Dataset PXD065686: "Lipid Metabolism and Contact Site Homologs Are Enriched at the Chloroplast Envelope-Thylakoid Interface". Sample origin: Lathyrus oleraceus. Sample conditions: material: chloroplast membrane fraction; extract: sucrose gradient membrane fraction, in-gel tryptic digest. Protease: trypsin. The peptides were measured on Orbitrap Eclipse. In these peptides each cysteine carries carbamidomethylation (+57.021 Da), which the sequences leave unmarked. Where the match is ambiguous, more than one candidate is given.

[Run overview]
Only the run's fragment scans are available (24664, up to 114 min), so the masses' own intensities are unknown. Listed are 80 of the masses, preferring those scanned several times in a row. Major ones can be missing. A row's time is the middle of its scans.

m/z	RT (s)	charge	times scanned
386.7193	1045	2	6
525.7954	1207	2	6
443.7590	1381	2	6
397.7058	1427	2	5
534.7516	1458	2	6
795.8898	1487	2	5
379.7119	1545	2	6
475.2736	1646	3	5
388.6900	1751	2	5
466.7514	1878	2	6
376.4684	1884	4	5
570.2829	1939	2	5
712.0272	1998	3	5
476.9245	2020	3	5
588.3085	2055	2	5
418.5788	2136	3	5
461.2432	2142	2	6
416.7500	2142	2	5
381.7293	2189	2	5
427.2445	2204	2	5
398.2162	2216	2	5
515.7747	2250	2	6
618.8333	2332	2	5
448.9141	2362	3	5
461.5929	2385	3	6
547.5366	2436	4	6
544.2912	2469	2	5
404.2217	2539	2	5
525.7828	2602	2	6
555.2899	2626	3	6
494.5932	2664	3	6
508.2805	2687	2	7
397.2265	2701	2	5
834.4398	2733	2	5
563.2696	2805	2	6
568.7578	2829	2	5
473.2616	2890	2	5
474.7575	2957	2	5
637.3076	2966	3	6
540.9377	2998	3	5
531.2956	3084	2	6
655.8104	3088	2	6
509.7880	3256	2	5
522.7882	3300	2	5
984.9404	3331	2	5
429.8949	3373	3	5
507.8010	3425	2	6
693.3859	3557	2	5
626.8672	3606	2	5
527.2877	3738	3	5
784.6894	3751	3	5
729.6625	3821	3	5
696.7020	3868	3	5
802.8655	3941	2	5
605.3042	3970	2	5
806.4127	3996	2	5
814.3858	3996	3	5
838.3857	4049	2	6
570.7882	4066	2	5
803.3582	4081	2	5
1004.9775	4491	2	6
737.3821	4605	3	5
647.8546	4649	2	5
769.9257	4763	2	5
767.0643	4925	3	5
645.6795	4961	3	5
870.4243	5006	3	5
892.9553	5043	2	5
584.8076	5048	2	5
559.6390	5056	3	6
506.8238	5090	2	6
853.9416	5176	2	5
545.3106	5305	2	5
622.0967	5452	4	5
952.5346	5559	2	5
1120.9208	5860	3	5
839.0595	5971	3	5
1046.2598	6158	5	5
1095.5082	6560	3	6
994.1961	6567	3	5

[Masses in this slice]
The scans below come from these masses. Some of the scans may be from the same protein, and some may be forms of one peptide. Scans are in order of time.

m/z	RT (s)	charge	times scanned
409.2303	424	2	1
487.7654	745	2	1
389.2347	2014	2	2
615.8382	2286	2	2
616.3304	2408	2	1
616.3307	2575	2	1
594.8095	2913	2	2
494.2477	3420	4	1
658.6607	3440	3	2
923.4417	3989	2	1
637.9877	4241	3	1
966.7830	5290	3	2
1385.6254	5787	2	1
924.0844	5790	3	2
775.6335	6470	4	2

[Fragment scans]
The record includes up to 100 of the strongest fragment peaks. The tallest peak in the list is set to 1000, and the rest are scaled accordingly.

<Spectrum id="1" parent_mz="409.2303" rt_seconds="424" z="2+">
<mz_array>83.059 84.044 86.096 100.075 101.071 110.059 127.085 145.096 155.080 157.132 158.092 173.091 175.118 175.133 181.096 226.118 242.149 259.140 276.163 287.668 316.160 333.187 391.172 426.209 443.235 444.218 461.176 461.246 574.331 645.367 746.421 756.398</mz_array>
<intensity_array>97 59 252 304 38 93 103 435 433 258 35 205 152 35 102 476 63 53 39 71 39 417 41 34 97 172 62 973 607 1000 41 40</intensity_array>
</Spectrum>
Fragment matches: [(175.118, "y1 +R"), (276.163, "y2 +T"), (333.187, "y3 +G"), (461.246, "y4 +Q"), (574.331, "y5 +I"), (287.668, "y5(2+)"), (645.367, "y6 +A"), (746.421, "y7 +T"), (173.091, "b2 +AT"), (158.092, "y1-NH3"), (259.140, "y2-NH3"), (316.160, "y3-NH3"), (443.235, "y4-H2O"), (444.218, "y4-NH3"), (155.080, "b2-H2O"), (226.118, "b3-H2O"), (145.096, "a2"), (242.149, "int(IQ)"), (84.044, "imm(Q-NH3)"), (86.096, "imm(L/I)"), (101.071, "imm(Q)")]
First choice: ATAIQGTR 0.99

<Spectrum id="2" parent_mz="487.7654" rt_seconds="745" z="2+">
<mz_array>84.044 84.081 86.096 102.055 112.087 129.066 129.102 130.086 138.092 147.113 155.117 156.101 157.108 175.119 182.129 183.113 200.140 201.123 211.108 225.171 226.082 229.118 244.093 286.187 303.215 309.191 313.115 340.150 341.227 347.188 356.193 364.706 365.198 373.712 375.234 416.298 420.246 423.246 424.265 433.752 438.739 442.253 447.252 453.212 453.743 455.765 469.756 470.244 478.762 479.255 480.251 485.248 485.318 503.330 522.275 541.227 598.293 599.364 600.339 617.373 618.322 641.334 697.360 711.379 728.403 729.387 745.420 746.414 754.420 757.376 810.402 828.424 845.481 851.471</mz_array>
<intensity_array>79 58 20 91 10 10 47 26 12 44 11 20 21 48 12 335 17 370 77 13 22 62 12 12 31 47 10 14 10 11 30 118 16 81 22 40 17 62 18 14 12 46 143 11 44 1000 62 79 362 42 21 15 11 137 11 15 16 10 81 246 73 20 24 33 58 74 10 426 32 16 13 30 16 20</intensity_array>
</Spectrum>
Fragment matches: [(147.113, "y1 +K"), (303.215, "y2 +R"), (416.298, "y3 +L"), (503.330, "y4 +S"), (617.373, "y5 +N"), (309.191, "y5(2+)"), (746.414, "y6 +E"), (373.712, "y6(2+)"), (845.481, "y7 +V"), (423.246, "y7(2+)"), (229.118, "b2 +EV"), (828.424, "b7"), (129.102, "y1-H2O"), (130.086, "y1-NH3"), (286.187, "y2-NH3"), (485.318, "y4-H2O"), (599.364, "y5-H2O"), (728.403, "y6-H2O"), (729.387, "y6-NH3"), (364.706, "y6-H2O(2+)"), (365.198, "y6-NH3(2+)"), (211.108, "b2-H2O"), (340.150, "b3-H2O"), (541.227, "b5-H2O"), (102.055, "a1"), (201.123, "a2"), (478.762, "p-H2O(2+)"), (479.255, "p-NH3(2+)"), (226.082, "int(EN-H2O)"), (244.093, "int(EN)"), (84.044, "imm(E-H2O)"), (84.081, "imm(K-NH3)"), (86.096, "imm(L/I)"), (112.087, "imm(R-NH3)")]
First choice: EVENSLRK 0.99

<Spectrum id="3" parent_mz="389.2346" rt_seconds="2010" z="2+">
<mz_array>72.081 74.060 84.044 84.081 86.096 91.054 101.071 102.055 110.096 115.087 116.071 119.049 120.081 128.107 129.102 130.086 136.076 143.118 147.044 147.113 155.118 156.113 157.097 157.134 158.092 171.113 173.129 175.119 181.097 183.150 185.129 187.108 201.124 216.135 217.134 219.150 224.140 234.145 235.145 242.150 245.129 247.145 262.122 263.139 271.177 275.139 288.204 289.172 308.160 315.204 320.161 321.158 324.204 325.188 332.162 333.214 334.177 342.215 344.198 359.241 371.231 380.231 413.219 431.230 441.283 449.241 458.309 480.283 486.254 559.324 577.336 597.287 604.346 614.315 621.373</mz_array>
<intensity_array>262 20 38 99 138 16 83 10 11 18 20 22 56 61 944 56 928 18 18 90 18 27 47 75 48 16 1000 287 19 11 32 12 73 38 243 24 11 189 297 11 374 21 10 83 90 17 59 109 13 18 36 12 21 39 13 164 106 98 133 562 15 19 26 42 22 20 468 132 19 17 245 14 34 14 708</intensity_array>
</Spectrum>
Fragment matches: [(175.119, "y1 +R"), (288.204, "y2 +I"), (359.241, "y3 +A"), (458.309, "y4 +V"), (621.373, "y5 +Y"), (157.097, "b2 +GV"), (320.161, "b3 +Y"), (158.092, "y1-NH3"), (271.177, "y2-NH3"), (342.215, "y3-NH3"), (441.283, "y4-NH3"), (604.346, "y5-NH3"), (129.102, "a2"), (380.231, "p-H2O(2+)"), (143.118, "int(VA-CO)"), (157.134, "int(AI-CO)"), (171.113, "int(VA)"), (185.129, "int(AI)"), (235.145, "int(VY-CO)"), (263.139, "int(VY)"), (334.177, "int(YVA)"), (72.081, "imm(V)"), (86.096, "imm(L/I)"), (136.076, "imm(Y)")]
First choice: GVYVAIR 0.99

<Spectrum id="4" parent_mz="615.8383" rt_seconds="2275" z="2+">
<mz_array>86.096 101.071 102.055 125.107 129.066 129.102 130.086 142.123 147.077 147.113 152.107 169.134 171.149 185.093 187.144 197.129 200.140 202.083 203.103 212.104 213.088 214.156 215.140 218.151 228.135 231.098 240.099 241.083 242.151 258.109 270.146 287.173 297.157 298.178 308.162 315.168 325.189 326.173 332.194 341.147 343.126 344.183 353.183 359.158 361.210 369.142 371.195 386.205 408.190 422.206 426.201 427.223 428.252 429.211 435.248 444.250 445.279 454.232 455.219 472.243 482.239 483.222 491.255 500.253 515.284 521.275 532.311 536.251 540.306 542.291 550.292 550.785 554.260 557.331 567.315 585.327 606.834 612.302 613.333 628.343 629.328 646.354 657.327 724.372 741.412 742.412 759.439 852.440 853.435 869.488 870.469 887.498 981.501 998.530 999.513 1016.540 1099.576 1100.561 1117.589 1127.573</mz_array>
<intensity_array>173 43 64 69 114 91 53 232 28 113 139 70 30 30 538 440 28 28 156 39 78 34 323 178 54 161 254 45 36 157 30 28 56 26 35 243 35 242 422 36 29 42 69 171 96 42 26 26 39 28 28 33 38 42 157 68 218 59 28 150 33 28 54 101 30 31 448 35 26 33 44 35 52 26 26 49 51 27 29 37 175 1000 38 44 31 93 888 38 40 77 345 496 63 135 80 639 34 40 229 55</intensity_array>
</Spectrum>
Fragment matches: [(147.113, "y1 +K"), (218.151, "y2 +A"), (332.194, "y3 +N"), (445.279, "y4 +L"), (532.311, "y5 +S"), (646.354, "y6 +N"), (759.439, "y7 +L"), (887.498, "y8 +Q"), (444.250, "y8(2+)"), (1016.540, "y9 +E"), (1117.589, "y10 +T"), (215.140, "b2 +LT"), (344.183, "b3 +E"), (472.243, "b4 +Q"), (585.327, "b5 +L"), (129.102, "y1-H2O"), (130.086, "y1-NH3"), (200.140, "y2-H2O"), (315.168, "y3-NH3"), (428.252, "y4-NH3"), (515.284, "y5-NH3"), (628.343, "y6-H2O"), (629.328, "y6-NH3"), (742.412, "y7-NH3"), (869.488, "y8-H2O"), (870.469, "y8-NH3"), (435.248, "y8-H2O(2+)"), (998.530, "y9-H2O"), (999.513, "y9-NH3"), (1099.576, "y10-H2O"), (1100.561, "y10-NH3"), (550.292, "y10-H2O(2+)"), (550.785, "y10-NH3(2+)"), (197.129, "b2-H2O"), (326.173, "b3-H2O"), (454.232, "b4-H2O"), (455.219, "b4-NH3"), (567.315, "b5-H2O"), (187.144, "a2"), (557.331, "a5"), (606.834, "p-H2O(2+)"), (202.083, "int(NS)"), (203.103, "int(TE-CO)"), (213.088, "int(TE-H2O)"), (214.156, "int(QL-CO)"), (228.135, "int(LN)"), (231.098, "int(TE)"), (240.099, "int(EQ-H2O)"), (242.151, "int(QL)"), (258.109, "int(EQ)"), (341.147, "int(TEQ-H2O)"), (353.183, "int(EQL-H2O)"), (359.158, "int(TEQ)"), (371.195, "int(EQL)"), (386.205, "int(SLNA)"), (429.211, "int(NSLN)"), (86.096, "imm(L/I)"), (101.071, "imm(Q)"), (102.055, "imm(E)")]
First choice: LTEQLNSLNAK 0.99

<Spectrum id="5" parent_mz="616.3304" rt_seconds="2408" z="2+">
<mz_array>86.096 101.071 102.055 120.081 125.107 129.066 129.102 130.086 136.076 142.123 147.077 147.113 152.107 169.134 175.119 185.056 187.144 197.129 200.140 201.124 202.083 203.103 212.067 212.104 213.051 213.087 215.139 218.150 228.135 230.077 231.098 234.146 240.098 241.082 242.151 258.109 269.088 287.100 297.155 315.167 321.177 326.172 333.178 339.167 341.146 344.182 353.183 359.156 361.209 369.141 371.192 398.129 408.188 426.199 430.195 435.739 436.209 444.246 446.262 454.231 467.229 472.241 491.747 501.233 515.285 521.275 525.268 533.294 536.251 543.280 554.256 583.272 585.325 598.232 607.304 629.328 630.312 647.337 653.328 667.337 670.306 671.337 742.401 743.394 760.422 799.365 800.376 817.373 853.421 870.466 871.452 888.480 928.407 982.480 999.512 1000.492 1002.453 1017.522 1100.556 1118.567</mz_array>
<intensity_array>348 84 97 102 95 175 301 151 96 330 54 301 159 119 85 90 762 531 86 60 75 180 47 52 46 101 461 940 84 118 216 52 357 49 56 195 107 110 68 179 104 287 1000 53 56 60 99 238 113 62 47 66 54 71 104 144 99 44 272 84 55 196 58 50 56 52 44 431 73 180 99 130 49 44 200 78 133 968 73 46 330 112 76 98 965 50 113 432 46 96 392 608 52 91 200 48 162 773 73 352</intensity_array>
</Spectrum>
Against scan 4, the neutral mass is about 0.98 Da heavier. Shared peaks include scan 4's b2, b3, b4, b5, y1 and y2. Shifted by that mass: scan 4's y3 to 333.178, y4 to 446.262, y5 to 533.294, y6 to 647.337, y7 to 760.422.
Fragment matches: [(147.113, "y1 +K"), (218.150, "y2 +A"), (333.178, "y3 +N(+0.98)"), (446.262, "y4 +L"), (533.294, "y5 +S"), (647.337, "y6 +N"), (760.422, "y7 +L"), (888.480, "y8 +Q"), (1017.522, "y9 +E"), (1118.567, "y10 +T"), (215.139, "b2 +LT"), (344.182, "b3 +E"), (472.241, "b4 +Q"), (585.325, "b5 +L"), (129.102, "y1-H2O"), (130.086, "y1-NH3"), (200.140, "y2-H2O"), (201.124, "y2-NH3"), (515.285, "y5-H2O"), (629.328, "y6-H2O"), (630.312, "y6-NH3"), (315.167, "y6-H2O(2+)"), (743.394, "y7-NH3"), (870.466, "y8-H2O"), (871.452, "y8-NH3"), (435.739, "y8-H2O(2+)"), (999.512, "y9-H2O"), (1000.492, "y9-NH3"), (1100.556, "y10-H2O"), (197.129, "b2-H2O"), (326.172, "b3-H2O"), (454.231, "b4-H2O"), (187.144, "a2"), (444.246, "a4"), (202.083, "int(NS)"), (203.103, "int(TE-CO)"), (213.087, "int(TE-H2O)"), (228.135, "int(LN)"), (231.098, "int(TE)"), (240.098, "int(EQ-H2O)"), (242.151, "int(QL)"), (258.109, "int(EQ)"), (341.146, "int(TEQ-H2O)"), (353.183, "int(EQL-H2O)"), (359.156, "int(TEQ)"), (371.192, "int(EQL)"), (430.195, "int(NSLN(+0.98))"), (86.096, "imm(L/I)"), (101.071, "imm(Q)"), (102.055, "imm(E)")]
First choice: LTEQLNSLN(+0.98)AK 0.99

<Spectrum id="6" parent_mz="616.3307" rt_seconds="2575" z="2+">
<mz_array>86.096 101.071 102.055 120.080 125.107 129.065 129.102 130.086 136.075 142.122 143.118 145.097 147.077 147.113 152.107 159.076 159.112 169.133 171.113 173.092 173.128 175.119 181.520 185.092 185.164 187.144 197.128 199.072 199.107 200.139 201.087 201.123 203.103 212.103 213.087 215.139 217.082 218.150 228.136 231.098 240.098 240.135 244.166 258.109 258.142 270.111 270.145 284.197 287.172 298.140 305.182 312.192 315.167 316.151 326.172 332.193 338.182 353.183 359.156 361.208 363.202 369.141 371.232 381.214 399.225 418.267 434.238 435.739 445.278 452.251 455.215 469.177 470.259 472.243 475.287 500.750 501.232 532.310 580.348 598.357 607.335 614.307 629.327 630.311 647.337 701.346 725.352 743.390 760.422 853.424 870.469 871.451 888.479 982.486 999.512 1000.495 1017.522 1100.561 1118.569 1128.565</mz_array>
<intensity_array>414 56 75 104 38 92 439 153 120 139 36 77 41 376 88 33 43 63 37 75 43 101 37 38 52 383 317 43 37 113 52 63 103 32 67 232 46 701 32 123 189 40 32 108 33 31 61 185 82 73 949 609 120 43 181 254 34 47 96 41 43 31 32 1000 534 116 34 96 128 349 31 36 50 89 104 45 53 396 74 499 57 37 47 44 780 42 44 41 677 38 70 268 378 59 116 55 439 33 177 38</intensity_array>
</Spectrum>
Same precursor as scan 5, but 3 min later. A modification may sit on another residue here, which would move the fragments between the two sites. Shared peaks include that scan's b4, y1, y2, y6, y7, y8, y9 and y10.
Fragment matches: [(147.113, "y1 +K"), (218.150, "y2 +A"), (332.193, "y3 +N"), (445.278, "y4 +L"), (532.310, "y5 +S"), (647.337, "y6 +N(+0.98)"), (760.422, "y7 +L"), (888.479, "y8 +Q"), (1017.522, "y9 +E"), (1118.569, "y10 +T"), (215.139, "b2 +LT"), (472.243, "b4 +EQ"), (129.102, "y1-H2O"), (130.086, "y1-NH3"), (200.139, "y2-H2O"), (201.123, "y2-NH3"), (315.167, "y3-NH3"), (258.142, "y5-NH3(2+)"), (629.327, "y6-H2O"), (630.311, "y6-NH3"), (743.390, "y7-NH3"), (870.469, "y8-H2O"), (871.451, "y8-NH3"), (435.739, "y8-H2O(2+)"), (999.512, "y9-H2O"), (1000.495, "y9-NH3"), (500.750, "y9-NH3(2+)"), (1100.561, "y10-H2O"), (197.128, "b2-H2O"), (326.172, "b3-H2O"), (455.215, "b4-NH3"), (187.144, "a2"), (203.103, "int(TE-CO)"), (213.087, "int(TE-H2O)"), (228.136, "int(LN)"), (231.098, "int(TE)"), (240.098, "int(EQ-H2O)"), (258.109, "int(EQ)"), (298.140, "int(LN(+0.98)S-H2O)"), (316.151, "int(LN(+0.98)S)"), (359.156, "int(TEQ)"), (86.096, "imm(L/I)"), (101.071, "imm(Q)"), (102.055, "imm(E)")]
First choice: LTEQLN(+0.98)SLNAK 0.99

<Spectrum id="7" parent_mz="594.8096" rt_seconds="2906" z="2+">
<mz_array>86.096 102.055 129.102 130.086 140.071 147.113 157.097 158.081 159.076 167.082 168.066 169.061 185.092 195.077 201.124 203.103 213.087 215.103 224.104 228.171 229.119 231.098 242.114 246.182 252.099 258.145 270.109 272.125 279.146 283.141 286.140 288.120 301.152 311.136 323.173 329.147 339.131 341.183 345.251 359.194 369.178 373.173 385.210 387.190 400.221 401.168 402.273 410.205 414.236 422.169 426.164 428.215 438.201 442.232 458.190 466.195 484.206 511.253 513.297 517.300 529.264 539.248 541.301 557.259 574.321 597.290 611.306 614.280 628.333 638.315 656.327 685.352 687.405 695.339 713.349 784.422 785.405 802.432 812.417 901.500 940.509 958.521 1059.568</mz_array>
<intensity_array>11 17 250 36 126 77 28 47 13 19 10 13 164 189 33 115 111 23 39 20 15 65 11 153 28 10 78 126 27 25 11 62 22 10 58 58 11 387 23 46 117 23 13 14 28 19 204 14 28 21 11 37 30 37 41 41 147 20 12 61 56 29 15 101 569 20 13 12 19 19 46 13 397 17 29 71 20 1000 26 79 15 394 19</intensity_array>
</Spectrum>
Fragment matches: [(147.113, "y1 +K"), (246.182, "y2 +V"), (345.251, "y3 +V"), (402.273, "y4 +G"), (517.300, "y5 +D"), (574.321, "y6 +G"), (687.405, "y7 +L"), (802.432, "y8 +D"), (901.500, "y9 +V"), (958.521, "y10 +G"), (1059.568, "y11 +T"), (231.098, "b2 +ET"), (288.120, "b3 +G"), (387.190, "b4 +V"), (129.102, "y1-H2O"), (130.086, "y1-NH3"), (228.171, "y2-H2O"), (784.422, "y8-H2O"), (785.405, "y8-NH3"), (940.509, "y10-H2O"), (213.087, "b2-H2O"), (270.109, "b3-H2O"), (369.178, "b4-H2O"), (484.206, "b5-H2O"), (597.290, "b6-H2O"), (102.055, "a1"), (203.103, "a2"), (359.194, "a4"), (157.097, "int(GV)"), (159.076, "int(TG)"), (201.124, "int(DL-CO)"), (215.103, "int(VD)"), (229.119, "int(DL)"), (258.145, "int(TGV)"), (272.125, "int(GVD)"), (286.140, "int(DLG)"), (329.147, "int(GDGV)"), (373.173, "int(TGVD)"), (385.210, "int(GVDL)"), (401.168, "int(DLGD)"), (86.096, "imm(L/I)")]
First choice: ETGVDLGDGVVK 0.99

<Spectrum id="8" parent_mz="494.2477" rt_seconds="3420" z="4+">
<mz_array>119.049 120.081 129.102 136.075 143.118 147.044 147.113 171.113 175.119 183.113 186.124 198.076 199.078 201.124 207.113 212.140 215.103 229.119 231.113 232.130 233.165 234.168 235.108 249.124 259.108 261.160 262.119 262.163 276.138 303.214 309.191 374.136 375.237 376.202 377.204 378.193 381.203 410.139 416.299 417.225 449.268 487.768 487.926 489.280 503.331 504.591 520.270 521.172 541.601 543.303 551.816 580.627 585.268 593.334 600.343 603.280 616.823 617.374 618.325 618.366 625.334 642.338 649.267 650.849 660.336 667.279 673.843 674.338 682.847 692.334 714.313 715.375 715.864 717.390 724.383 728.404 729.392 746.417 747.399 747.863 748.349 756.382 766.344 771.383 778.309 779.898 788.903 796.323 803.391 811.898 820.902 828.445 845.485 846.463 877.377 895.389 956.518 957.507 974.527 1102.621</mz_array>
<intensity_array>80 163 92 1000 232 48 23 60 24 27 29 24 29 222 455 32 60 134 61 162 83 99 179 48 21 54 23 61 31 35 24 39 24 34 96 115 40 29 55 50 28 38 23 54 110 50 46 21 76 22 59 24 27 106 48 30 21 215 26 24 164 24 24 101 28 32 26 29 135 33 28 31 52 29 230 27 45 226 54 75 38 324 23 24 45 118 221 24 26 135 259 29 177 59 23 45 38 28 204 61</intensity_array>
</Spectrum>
Against scan 2, the neutral mass is about 999.45 Da heavier. The peaks in common include that scan's y1, y2, y3, y4, y5, y5(2+), y6 and y7.
Fragment matches: [(147.113, "y1 +K"), (303.214, "y2 +R"), (416.299, "y3 +L"), (503.331, "y4 +S"), (617.374, "y5 +N"), (309.191, "y5(2+)"), (746.417, "y6 +E"), (845.485, "y7 +V"), (974.527, "y8 +E"), (487.768, "y8(2+)"), (1102.621, "y9 +K"), (551.816, "y9(2+)"), (625.334, "y10(2+) +M(+15.99)"), (417.225, "y10(3+)"), (682.847, "y11(2+) +D"), (756.382, "y12(2+) +F"), (504.591, "y12(3+)"), (820.902, "y13(2+) +E"), (580.627, "y14(3+) +V"), (235.108, "b2 +YA"), (129.102, "y1-H2O"), (600.343, "y5-NH3"), (728.404, "y6-H2O"), (729.392, "y6-NH3"), (956.518, "y8-H2O"), (957.507, "y8-NH3"), (543.303, "y9-NH3(2+)"), (593.334, "y10-CH4SO(2+)"), (616.823, "y10-NH3(2+)"), (650.849, "y11-CH4SO(2+)"), (673.843, "y11-H2O(2+)"), (674.338, "y11-NH3(2+)"), (724.383, "y12-CH4SO(2+)"), (747.863, "y12-NH3(2+)"), (788.903, "y13-CH4SO(2+)"), (811.898, "y13-H2O(2+)"), (207.113, "a2"), (143.118, "int(AV-CO)"), (171.113, "int(AV)"), (183.113, "int(SL-H2O)"), (201.124, "int(SL)"), (229.119, "int(VE)"), (276.138, "int(M(+15.99)K)"), (410.139, "int(FDM(+15.99))"), (120.081, "imm(F)"), (136.075, "imm(Y)")]
First choice: YAVEFDM(+15.99)KEVENSLRK 0.99

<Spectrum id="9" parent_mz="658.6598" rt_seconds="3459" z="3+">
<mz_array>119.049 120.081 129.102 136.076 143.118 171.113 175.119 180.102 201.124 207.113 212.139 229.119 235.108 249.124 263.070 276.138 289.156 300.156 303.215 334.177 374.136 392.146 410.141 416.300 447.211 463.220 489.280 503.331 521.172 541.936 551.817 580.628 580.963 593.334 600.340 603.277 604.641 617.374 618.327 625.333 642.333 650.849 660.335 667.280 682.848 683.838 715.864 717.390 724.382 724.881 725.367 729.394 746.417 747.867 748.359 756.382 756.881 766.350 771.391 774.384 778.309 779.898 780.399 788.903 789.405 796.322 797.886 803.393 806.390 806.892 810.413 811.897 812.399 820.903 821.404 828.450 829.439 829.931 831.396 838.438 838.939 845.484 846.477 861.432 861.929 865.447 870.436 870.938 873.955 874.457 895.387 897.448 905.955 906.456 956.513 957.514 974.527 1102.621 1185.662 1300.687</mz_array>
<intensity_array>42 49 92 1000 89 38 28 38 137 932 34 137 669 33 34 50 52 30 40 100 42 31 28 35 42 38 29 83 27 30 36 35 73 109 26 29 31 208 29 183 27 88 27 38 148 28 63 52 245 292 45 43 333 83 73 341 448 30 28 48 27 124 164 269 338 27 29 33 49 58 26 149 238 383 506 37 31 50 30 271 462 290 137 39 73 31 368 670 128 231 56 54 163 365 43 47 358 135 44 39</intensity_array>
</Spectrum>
Same neutral mass as scan 8, in a different charge state. Shared peaks include scan 8's y8, y9, y9(2+), y10(2+), y11(2+), y12(2+), y13(2+) and y14(3+).
Fragment matches: [(303.215, "y2 +RK"), (416.300, "y3 +L"), (503.331, "y4 +S"), (617.374, "y5 +N"), (746.417, "y6 +E"), (845.484, "y7 +V"), (974.527, "y8 +E"), (1102.621, "y9 +K"), (551.817, "y9(2+)"), (625.333, "y10(2+) +M(+15.99)"), (682.848, "y11(2+) +D"), (756.382, "y12(2+) +F"), (820.903, "y13(2+) +E"), (870.436, "y14(2+) +V"), (580.628, "y14(3+)"), (905.955, "y15(2+) +A"), (235.108, "b2 +YA"), (334.177, "b3 +V"), (463.220, "b4 +E"), (129.102, "y1-H2O"), (729.394, "y6-NH3"), (956.513, "y8-H2O"), (1185.662, "y10-CH4SO"), (593.334, "y10-CH4SO(2+)"), (1300.687, "y11-CH4SO"), (650.849, "y11-CH4SO(2+)"), (724.382, "y12-CH4SO(2+)"), (747.867, "y12-NH3(2+)"), (788.903, "y13-CH4SO(2+)"), (811.897, "y13-H2O(2+)"), (838.438, "y14-CH4SO(2+)"), (861.432, "y14-H2O(2+)"), (861.929, "y14-NH3(2+)"), (873.955, "y15-CH4SO(2+)"), (897.448, "y15-NH3(2+)"), (207.113, "a2"), (143.118, "int(AV-CO)"), (171.113, "int(AV)"), (201.124, "int(SL)"), (229.119, "int(VE)"), (263.070, "int(DM(+15.99))"), (276.138, "int(M(+15.99)K)"), (300.156, "int(AVE)"), (374.136, "int(EFD-H2O)"), (392.146, "int(EFD)"), (410.141, "int(FDM(+15.99))"), (120.081, "imm(F)"), (136.076, "imm(Y)"), (724.881, "y12-CH4SO(2+)+i"), (756.881, "y12(2+)+i"), (789.405, "y13-CH4SO(2+)+i"), (812.399, "y13-H2O(2+)+i"), (821.404, "y13(2+)+i"), (838.939, "y14-CH4SO(2+)+i"), (870.938, "y14(2+)+i"), (874.457, "y15-CH4SO(2+)+i"), (957.514, "y8-H2O+i")]
First choice: YAVEFDM(+15.99)KEVENSLRK 0.99

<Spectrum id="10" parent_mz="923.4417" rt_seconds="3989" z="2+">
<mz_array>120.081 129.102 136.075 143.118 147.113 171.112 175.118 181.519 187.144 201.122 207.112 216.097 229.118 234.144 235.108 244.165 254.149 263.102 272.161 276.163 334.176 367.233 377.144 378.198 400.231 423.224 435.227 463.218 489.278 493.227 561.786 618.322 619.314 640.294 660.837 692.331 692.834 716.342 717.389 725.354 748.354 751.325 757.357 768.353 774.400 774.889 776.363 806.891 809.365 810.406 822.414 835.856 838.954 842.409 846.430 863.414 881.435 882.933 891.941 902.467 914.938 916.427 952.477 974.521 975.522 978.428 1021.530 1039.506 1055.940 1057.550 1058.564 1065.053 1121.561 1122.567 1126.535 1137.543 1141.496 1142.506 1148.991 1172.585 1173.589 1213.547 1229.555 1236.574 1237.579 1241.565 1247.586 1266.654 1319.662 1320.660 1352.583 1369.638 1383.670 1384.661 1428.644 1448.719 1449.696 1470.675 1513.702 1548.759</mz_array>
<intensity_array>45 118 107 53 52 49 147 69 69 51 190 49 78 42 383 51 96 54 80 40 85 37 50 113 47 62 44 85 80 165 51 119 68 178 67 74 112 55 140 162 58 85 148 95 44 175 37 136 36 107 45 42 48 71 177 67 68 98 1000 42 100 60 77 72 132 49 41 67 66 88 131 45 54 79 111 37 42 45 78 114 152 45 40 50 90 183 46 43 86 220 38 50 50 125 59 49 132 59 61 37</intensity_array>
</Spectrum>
Compared with scan 9, the neutral mass is about 128.09 Da lighter. The peaks in common include scan 9's b2, b3 and b4. Shifted by that mass: scan 9's y5 to 489.278 (y4 here), y6 to 618.322 (y5 here), y7 to 717.389 (y6 here), y8 to 846.430 (y7 here), y9 to 974.521 (y8 here).
Fragment matches: [(175.118, "y1 +R"), (489.278, "y4 +NSL"), (618.322, "y5 +E"), (717.389, "y6 +V"), (846.430, "y7 +E"), (974.521, "y8 +K"), (1121.561, "y9 +M(+15.99)"), (1383.670, "y11 +FD"), (692.331, "y11(2+)"), (235.108, "b2 +YA"), (334.176, "b3 +V"), (463.218, "b4 +E"), (1172.585, "y10-CH4SO"), (1319.662, "y11-CH4SO"), (207.112, "a2"), (435.227, "a4"), (120.081, "imm(F)"), (136.075, "imm(Y)"), (692.834, "y11(2+)+i"), (1173.589, "y10-CH4SO+i")]
First choice: YAVEFDM(+15.99)KEVENSLR 0.99

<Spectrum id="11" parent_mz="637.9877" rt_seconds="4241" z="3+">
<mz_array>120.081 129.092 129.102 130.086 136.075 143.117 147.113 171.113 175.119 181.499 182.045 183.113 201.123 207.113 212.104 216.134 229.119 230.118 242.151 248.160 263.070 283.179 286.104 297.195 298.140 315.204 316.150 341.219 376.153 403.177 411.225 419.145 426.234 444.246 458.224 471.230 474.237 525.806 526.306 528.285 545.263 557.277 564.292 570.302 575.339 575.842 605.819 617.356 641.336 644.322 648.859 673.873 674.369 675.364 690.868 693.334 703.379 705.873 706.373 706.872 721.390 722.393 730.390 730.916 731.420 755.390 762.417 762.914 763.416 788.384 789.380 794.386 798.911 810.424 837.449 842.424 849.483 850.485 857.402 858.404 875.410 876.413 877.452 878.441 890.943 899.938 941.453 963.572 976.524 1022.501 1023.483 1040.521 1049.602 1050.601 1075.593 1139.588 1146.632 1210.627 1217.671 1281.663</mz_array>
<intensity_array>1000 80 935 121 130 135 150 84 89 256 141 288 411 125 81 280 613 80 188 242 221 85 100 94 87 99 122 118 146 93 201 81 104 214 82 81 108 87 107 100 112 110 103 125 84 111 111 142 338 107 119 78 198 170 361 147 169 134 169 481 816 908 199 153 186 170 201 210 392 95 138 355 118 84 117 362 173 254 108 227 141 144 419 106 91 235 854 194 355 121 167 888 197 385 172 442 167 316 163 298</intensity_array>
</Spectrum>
Fragment matches: [(175.119, "y1 +R"), (564.292, "y4 +NM(+15.99)K"), (693.334, "y5 +E"), (794.386, "y6 +T"), (941.453, "y7 +F"), (471.230, "y7(2+)"), (1040.521, "y8 +V"), (1139.588, "y9 +V"), (570.302, "y9(2+)"), (1210.627, "y10 +A"), (605.819, "y10(2+)"), (1281.663, "y11 +A"), (641.336, "y11(2+)"), (690.868, "y12(2+) +V"), (755.390, "y13(2+) +E"), (798.911, "y14(2+) +S"), (842.424, "y15(2+) +S"), (899.938, "y16(2+) +D"), (229.119, "b2 +LD"), (316.150, "b3 +S"), (730.390, "y6-CH4SO"), (877.452, "y7-CH4SO"), (976.524, "y8-CH4SO"), (1022.501, "y8-H2O"), (1075.593, "y9-CH4SO"), (1146.632, "y10-CH4SO"), (1217.671, "y11-CH4SO"), (810.424, "y15-CH4SO(2+)"), (298.140, "b3-H2O"), (201.123, "a2"), (242.151, "int(VAA)"), (341.219, "int(VAAV)"), (419.145, "int(DSSE)"), (120.081, "imm(F)")]
First choice: LDSSEVAAVVFTENM(+15.99)KR 0.99
Apparently also in the isolation window: SKVETQDSFLDM(+15.99)VSLKPGGVYTK, 4+, precursor 637.08. Ions: y1 147.113, b2 216.134, y2 248.160, b3 315.204, y3 411.225, b4 444.246, y7 721.390, b7 788.384, y8 849.483, b8 875.410, y10 1049.602

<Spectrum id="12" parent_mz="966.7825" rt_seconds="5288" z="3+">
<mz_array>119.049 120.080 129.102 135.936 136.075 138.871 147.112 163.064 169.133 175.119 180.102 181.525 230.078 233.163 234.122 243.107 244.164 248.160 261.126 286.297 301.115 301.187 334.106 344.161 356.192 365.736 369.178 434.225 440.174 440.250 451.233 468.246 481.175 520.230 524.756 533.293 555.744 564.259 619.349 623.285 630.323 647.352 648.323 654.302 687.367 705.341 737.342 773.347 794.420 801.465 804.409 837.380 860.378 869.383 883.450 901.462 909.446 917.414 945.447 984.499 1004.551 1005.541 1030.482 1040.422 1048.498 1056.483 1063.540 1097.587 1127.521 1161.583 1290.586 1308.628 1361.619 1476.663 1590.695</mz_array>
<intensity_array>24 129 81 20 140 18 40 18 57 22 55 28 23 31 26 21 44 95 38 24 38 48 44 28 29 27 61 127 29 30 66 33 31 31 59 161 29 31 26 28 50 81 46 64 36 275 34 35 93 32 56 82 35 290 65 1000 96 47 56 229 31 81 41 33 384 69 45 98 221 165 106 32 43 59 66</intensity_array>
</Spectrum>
Fragment matches: [(147.112, "y1 +K"), (248.160, "y2 +T"), (434.225, "y4 +GE"), (533.293, "y5 +V"), (648.323, "y6 +D"), (705.341, "y7 +G"), (804.409, "y8 +V"), (901.462, "y9 +P"), (451.233, "y9(2+)"), (1048.498, "y10 +M(+15.99)"), (524.756, "y10(2+)"), (1161.583, "y11 +I"), (647.352, "b5"), (794.420, "b6 +F"), (909.446, "b7 +D"), (1056.483, "b8 +M(+15.99)"), (1127.521, "b9 +A"), (564.259, "b9(2+)"), (1290.586, "b10 +Y"), (1361.619, "b11 +A"), (1590.695, "b13 +DN"), (869.383, "b14(2+) +F"), (129.102, "y1-H2O"), (180.102, "y3-H2O(2+)"), (883.450, "y9-H2O"), (984.499, "y10-CH4SO"), (1030.482, "y10-H2O"), (1097.587, "y11-CH4SO"), (630.323, "b5-NH3"), (520.230, "b8-NH3(2+)"), (555.744, "b9-NH3(2+)"), (860.378, "b14-H2O(2+)"), (917.414, "b15-NH3(2+)"), (945.447, "p-CH4SO(3+)"), (230.078, "int(DN)"), (243.107, "int(NQ)"), (261.126, "int(IM(+15.99))"), (301.115, "int(ADN)"), (334.106, "int(DM(+15.99)A)"), (356.192, "int(NQL)"), (369.178, "int(PVGD)"), (468.246, "int(PVGDV)"), (481.175, "int(FDM(+15.99)A)"), (120.080, "imm(F)"), (136.075, "imm(Y)")]
First choice: KYNQLFDM(+15.99)AYADNFIM(+15.99)PVGDVGETK 0.99

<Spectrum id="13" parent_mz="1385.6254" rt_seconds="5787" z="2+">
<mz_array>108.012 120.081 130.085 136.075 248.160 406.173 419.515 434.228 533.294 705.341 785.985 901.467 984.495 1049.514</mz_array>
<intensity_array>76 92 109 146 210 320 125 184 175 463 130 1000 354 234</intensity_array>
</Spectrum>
Relative to scan 12, the neutral mass is about 128.09 Da lighter. Shared peaks include scan 12's y2, y4, y5, y7 and y9.
Fragment matches: [(248.160, "y2 +TK"), (434.228, "y4 +GE"), (533.294, "y5 +V"), (705.341, "y7 +GD"), (901.467, "y9 +PV"), (406.173, "b3 +YNQ"), (130.085, "y1-NH3"), (120.081, "imm(F)"), (136.075, "imm(Y)")]
First choice: YNQLFDM(+15.99)AYADNFIM(+15.99)PVGDVGETK 0.90

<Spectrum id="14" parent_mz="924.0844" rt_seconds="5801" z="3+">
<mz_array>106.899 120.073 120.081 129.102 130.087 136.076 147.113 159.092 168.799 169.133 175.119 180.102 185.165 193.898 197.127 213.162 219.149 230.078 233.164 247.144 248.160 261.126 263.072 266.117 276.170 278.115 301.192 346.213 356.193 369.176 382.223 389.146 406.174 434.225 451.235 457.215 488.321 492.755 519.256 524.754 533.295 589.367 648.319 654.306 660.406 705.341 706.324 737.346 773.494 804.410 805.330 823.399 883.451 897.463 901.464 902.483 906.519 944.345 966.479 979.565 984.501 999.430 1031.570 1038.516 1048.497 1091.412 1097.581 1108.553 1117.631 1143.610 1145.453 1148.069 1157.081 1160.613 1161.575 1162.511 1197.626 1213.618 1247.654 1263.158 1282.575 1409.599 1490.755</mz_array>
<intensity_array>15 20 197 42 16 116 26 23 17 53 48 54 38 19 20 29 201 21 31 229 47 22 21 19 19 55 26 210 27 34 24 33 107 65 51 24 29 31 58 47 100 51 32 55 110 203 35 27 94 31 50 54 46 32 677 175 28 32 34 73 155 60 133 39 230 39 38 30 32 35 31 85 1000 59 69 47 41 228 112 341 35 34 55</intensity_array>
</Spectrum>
The same neutral mass as scan 13, in a different charge state and at about the same time. The peaks in common include scan 13's b3, y2, y4, y5, y7 and y9.
Fragment matches: [(147.113, "y1 +K"), (248.160, "y2 +T"), (434.225, "y4 +GE"), (533.295, "y5 +V"), (648.319, "y6 +D"), (705.341, "y7 +G"), (804.410, "y8 +V"), (901.464, "y9 +P"), (451.235, "y9(2+)"), (1048.497, "y10 +M(+15.99)"), (524.754, "y10(2+)"), (1161.575, "y11 +I"), (278.115, "b2 +YN"), (406.174, "b3 +Q"), (519.256, "b4 +L"), (999.430, "b8"), (129.102, "y1-H2O"), (130.087, "y1-NH3"), (180.102, "y3-H2O(2+)"), (883.451, "y9-H2O"), (984.501, "y10-CH4SO"), (492.755, "y10-CH4SO(2+)"), (1097.581, "y11-CH4SO"), (389.146, "b3-NH3"), (1145.453, "b9-NH3"), (356.193, "int(NQL)"), (369.176, "int(PVGD)"), (120.081, "imm(F)"), (136.076, "imm(Y)")]
First choice: YNQLFDM(+15.99)AYADNFIM(+15.99)PVGDVGETK 0.99

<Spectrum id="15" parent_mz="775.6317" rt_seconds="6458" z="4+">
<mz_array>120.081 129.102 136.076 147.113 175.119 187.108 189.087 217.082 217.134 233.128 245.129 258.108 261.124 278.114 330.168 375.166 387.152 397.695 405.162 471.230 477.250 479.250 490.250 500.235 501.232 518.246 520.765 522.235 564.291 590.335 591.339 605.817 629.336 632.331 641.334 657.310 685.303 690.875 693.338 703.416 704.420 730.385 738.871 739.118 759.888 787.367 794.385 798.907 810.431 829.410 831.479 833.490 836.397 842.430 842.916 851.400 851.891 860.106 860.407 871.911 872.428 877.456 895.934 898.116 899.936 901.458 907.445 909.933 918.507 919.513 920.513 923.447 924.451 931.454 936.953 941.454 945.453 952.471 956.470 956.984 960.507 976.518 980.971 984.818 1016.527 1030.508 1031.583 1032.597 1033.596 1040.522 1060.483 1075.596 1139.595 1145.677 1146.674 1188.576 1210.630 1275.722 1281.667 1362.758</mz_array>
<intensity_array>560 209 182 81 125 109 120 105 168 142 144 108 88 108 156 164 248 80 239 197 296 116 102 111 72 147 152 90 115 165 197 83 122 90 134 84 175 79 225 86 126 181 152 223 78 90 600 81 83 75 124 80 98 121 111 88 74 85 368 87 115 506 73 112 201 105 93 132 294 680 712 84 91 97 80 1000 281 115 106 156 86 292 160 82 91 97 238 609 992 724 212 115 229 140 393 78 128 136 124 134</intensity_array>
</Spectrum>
Against scan 11, this peptide measures about 1187.56 Da heavier. Recurring here: that scan's y10, y10(2+), y11, y11(2+), y12(2+), y14(2+), y15(2+) and y16(2+).
Fragment matches: [(175.119, "y1 +R"), (564.291, "y4 +NM(+15.99)K"), (693.338, "y5 +E"), (794.385, "y6 +T"), (397.695, "y6(2+)"), (941.454, "y7 +F"), (471.230, "y7(2+)"), (1040.522, "y8 +V"), (520.765, "y8(2+)"), (1139.595, "y9 +V"), (1210.630, "y10 +A"), (605.817, "y10(2+)"), (1281.667, "y11 +A"), (641.334, "y11(2+)"), (690.875, "y12(2+) +V"), (798.907, "y14(2+) +SE"), (842.430, "y15(2+) +S"), (899.936, "y16(2+) +D"), (956.470, "y17(2+) +L"), (860.106, "y22(3+)"), (898.116, "y23(3+) +N"), (952.471, "y24(3+) +Y"), (984.818, "y25(3+) +P"), (738.871, "y25(4+)"), (245.129, "b2 +FP"), (522.235, "b4 +YN"), (685.303, "b5 +Y"), (945.453, "b7 +FL"), (1060.483, "b8 +D"), (1188.576, "b9 +K"), (860.407, "b14(2+)"), (909.933, "b15(2+) +V"), (980.971, "b17(2+) +AA"), (1030.508, "b18(2+) +V"), (629.336, "y5-CH4SO"), (730.385, "y6-CH4SO"), (877.456, "y7-CH4SO"), (923.447, "y7-H2O"), (976.518, "y8-CH4SO"), (1075.596, "y9-CH4SO"), (632.331, "y11-H2O(2+)"), (787.367, "b13-NH3(2+)"), (851.400, "b14-H2O(2+)"), (851.891, "b14-NH3(2+)"), (217.134, "a2"), (217.082, "int(SE)"), (233.128, "int(PY-CO)"), (261.124, "int(PY)"), (278.114, "int(YN)"), (375.166, "int(PYN)"), (120.081, "imm(F)"), (136.076, "imm(Y)"), (739.118, "y25(4+)+i"), (924.451, "y7-H2O+i")]
First choice: FPYNYFLDKLDSSEVAAVVFTENM(+15.99)KR 0.99
Apparently also in the isolation window: STSEILSQILGCLK, 2+, precursor 774.92. Ions: y1 147.113, b2 189.087, b4 405.162, y4 477.250, b5 518.246, y5 590.335, y6 703.416, y7 831.479, y8 918.507

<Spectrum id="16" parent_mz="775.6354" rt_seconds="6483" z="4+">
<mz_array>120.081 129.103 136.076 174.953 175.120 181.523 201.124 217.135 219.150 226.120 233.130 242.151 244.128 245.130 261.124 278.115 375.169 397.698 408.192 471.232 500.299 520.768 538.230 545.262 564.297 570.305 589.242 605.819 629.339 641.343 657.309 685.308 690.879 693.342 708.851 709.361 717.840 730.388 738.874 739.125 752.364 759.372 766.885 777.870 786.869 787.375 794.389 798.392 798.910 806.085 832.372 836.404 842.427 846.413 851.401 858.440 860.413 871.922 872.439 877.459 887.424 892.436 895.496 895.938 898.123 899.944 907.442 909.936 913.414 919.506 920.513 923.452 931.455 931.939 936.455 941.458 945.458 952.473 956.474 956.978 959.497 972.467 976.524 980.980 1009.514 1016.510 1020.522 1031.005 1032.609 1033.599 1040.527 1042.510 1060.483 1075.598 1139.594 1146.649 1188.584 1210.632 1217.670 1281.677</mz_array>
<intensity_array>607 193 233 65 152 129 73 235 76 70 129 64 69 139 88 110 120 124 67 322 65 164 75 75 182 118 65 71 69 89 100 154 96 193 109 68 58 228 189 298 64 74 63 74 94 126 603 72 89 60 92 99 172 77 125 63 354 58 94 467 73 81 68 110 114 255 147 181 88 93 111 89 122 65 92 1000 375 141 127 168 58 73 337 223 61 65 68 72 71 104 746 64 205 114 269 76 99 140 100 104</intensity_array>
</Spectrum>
Same precursor as scan 15 and at about the same time. Recurring here: that scan's y12(2+), y14(2+), y15(2+), y16(2+), y17(2+), y23(3+), y24(3+) and y25(4+).
Fragment matches: [(175.120, "y1 +R"), (564.297, "y4 +NM(+15.99)K"), (693.342, "y5 +E"), (794.389, "y6 +T"), (397.698, "y6(2+)"), (941.458, "y7 +F"), (471.232, "y7(2+)"), (1040.527, "y8 +V"), (520.768, "y8(2+)"), (1139.594, "y9 +V"), (570.305, "y9(2+)"), (1210.632, "y10 +A"), (605.819, "y10(2+)"), (1281.677, "y11 +A"), (641.343, "y11(2+)"), (690.879, "y12(2+) +V"), (798.910, "y14(2+) +SE"), (842.427, "y15(2+) +S"), (899.944, "y16(2+) +D"), (956.474, "y17(2+) +L"), (1020.522, "y18(2+) +K"), (898.123, "y23(3+)"), (952.473, "y24(3+) +Y"), (738.874, "y25(4+) +P"), (245.130, "b2 +FP"), (408.192, "b3 +Y"), (685.308, "b5 +NY"), (832.372, "b6 +F"), (945.458, "b7 +L"), (1060.483, "b8 +D"), (1188.584, "b9 +K"), (708.851, "b11(2+) +LD"), (752.364, "b12(2+) +S"), (860.413, "b14(2+) +SE"), (909.936, "b15(2+) +V"), (980.980, "b17(2+) +AA"), (500.299, "y4-CH4SO"), (629.339, "y5-CH4SO"), (730.388, "y6-CH4SO"), (877.459, "y7-CH4SO"), (923.452, "y7-H2O"), (976.524, "y8-CH4SO"), (1075.598, "y9-CH4SO"), (1217.670, "y11-CH4SO"), (786.869, "b13-H2O(2+)"), (787.375, "b13-NH3(2+)"), (851.401, "b14-H2O(2+)"), (936.455, "b16-H2O(2+)"), (972.467, "b17-NH3(2+)"), (217.135, "a2"), (657.309, "a5"), (233.130, "int(PY-CO)"), (242.151, "int(VAA)"), (261.124, "int(PY)"), (278.115, "int(YN)"), (375.169, "int(PYN)"), (538.230, "int(PYNY)"), (798.392, "int(PYNYFL)"), (120.081, "imm(F)"), (136.076, "imm(Y)"), (739.125, "y25(4+)+i"), (956.978, "y17(2+)+i")]
First choice: FPYNYFLDKLDSSEVAAVVFTENM(+15.99)KR 0.95

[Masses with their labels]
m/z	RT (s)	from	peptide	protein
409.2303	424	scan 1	ATAIQGTR	ATP-dependent zinc metalloprotease FTSH 12 (A0A9D4XHG0)
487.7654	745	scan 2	EVENSLRK	ATP-dependent zinc metalloprotease FTSH 12 (A0A9D4XHG0)
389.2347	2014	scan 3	GVYVAIR	ATP-dependent zinc metalloprotease FTSH 12 (A0A9D4XHG0)
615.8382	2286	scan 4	LTEQLNSLNAK	ATP-dependent zinc metalloprotease FTSH 12 (A0A9D4XHG0)
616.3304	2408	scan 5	LTEQLNSLN(+0.98)AK	ATP-dependent zinc metalloprotease FTSH 12 (A0A9D4XHG0)
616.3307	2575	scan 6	LTEQLN(+0.98)SLNAK	ATP-dependent zinc metalloprotease FTSH 12 (A0A9D4XHG0)
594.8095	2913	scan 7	ETGVDLGDGVVK	ATP-dependent zinc metalloprotease FTSH 12 (A0A9D4XHG0)
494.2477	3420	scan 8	YAVEFDM(+15.99)KEVENSLRK	ATP-dependent zinc metalloprotease FTSH 12 (A0A9D4XHG0)
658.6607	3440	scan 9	YAVEFDM(+15.99)KEVENSLRK	ATP-dependent zinc metalloprotease FTSH 12 (A0A9D4XHG0)
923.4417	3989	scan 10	YAVEFDM(+15.99)KEVENSLR	ATP-dependent zinc metalloprotease FTSH 12 (A0A9D4XHG0)
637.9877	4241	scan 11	LDSSEVAAVVFTENM(+15.99)KR	ATP-dependent zinc metalloprotease FTSH 12 (A0A9D4XHG0)
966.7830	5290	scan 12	KYNQLFDM(+15.99)AYADNFIM(+15.99)PVGDVGETK	ATP-dependent zinc metalloprotease FTSH 12 (A0A9D4XHG0)
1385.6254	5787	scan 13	YNQLFDM(+15.99)AYADNFIM(+15.99)PVGDVGETK	ATP-dependent zinc metalloprotease FTSH 12 (A0A9D4XHG0)
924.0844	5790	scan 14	YNQLFDM(+15.99)AYADNFIM(+15.99)PVGDVGETK	ATP-dependent zinc metalloprotease FTSH 12 (A0A9D4XHG0)
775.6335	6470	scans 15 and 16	FPYNYFLDKLDSSEVAAVVFTENM(+15.99)KR	ATP-dependent zinc metalloprotease FTSH 12 (A0A9D4XHG0)

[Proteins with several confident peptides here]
- Scans 1, 2, 3, 4, 5, 6, 7, 8, 9, 10, 11, 12, 13, 14, 15 and 16: 11 peptides of ATP-dependent zinc metalloprotease FTSH 12 (KIW84_044279, A0A9D4XHG0). These scans cover residues 81-92, 151-157, 288-314, 320-327, 342-367 and 447-471 of its 990 residues.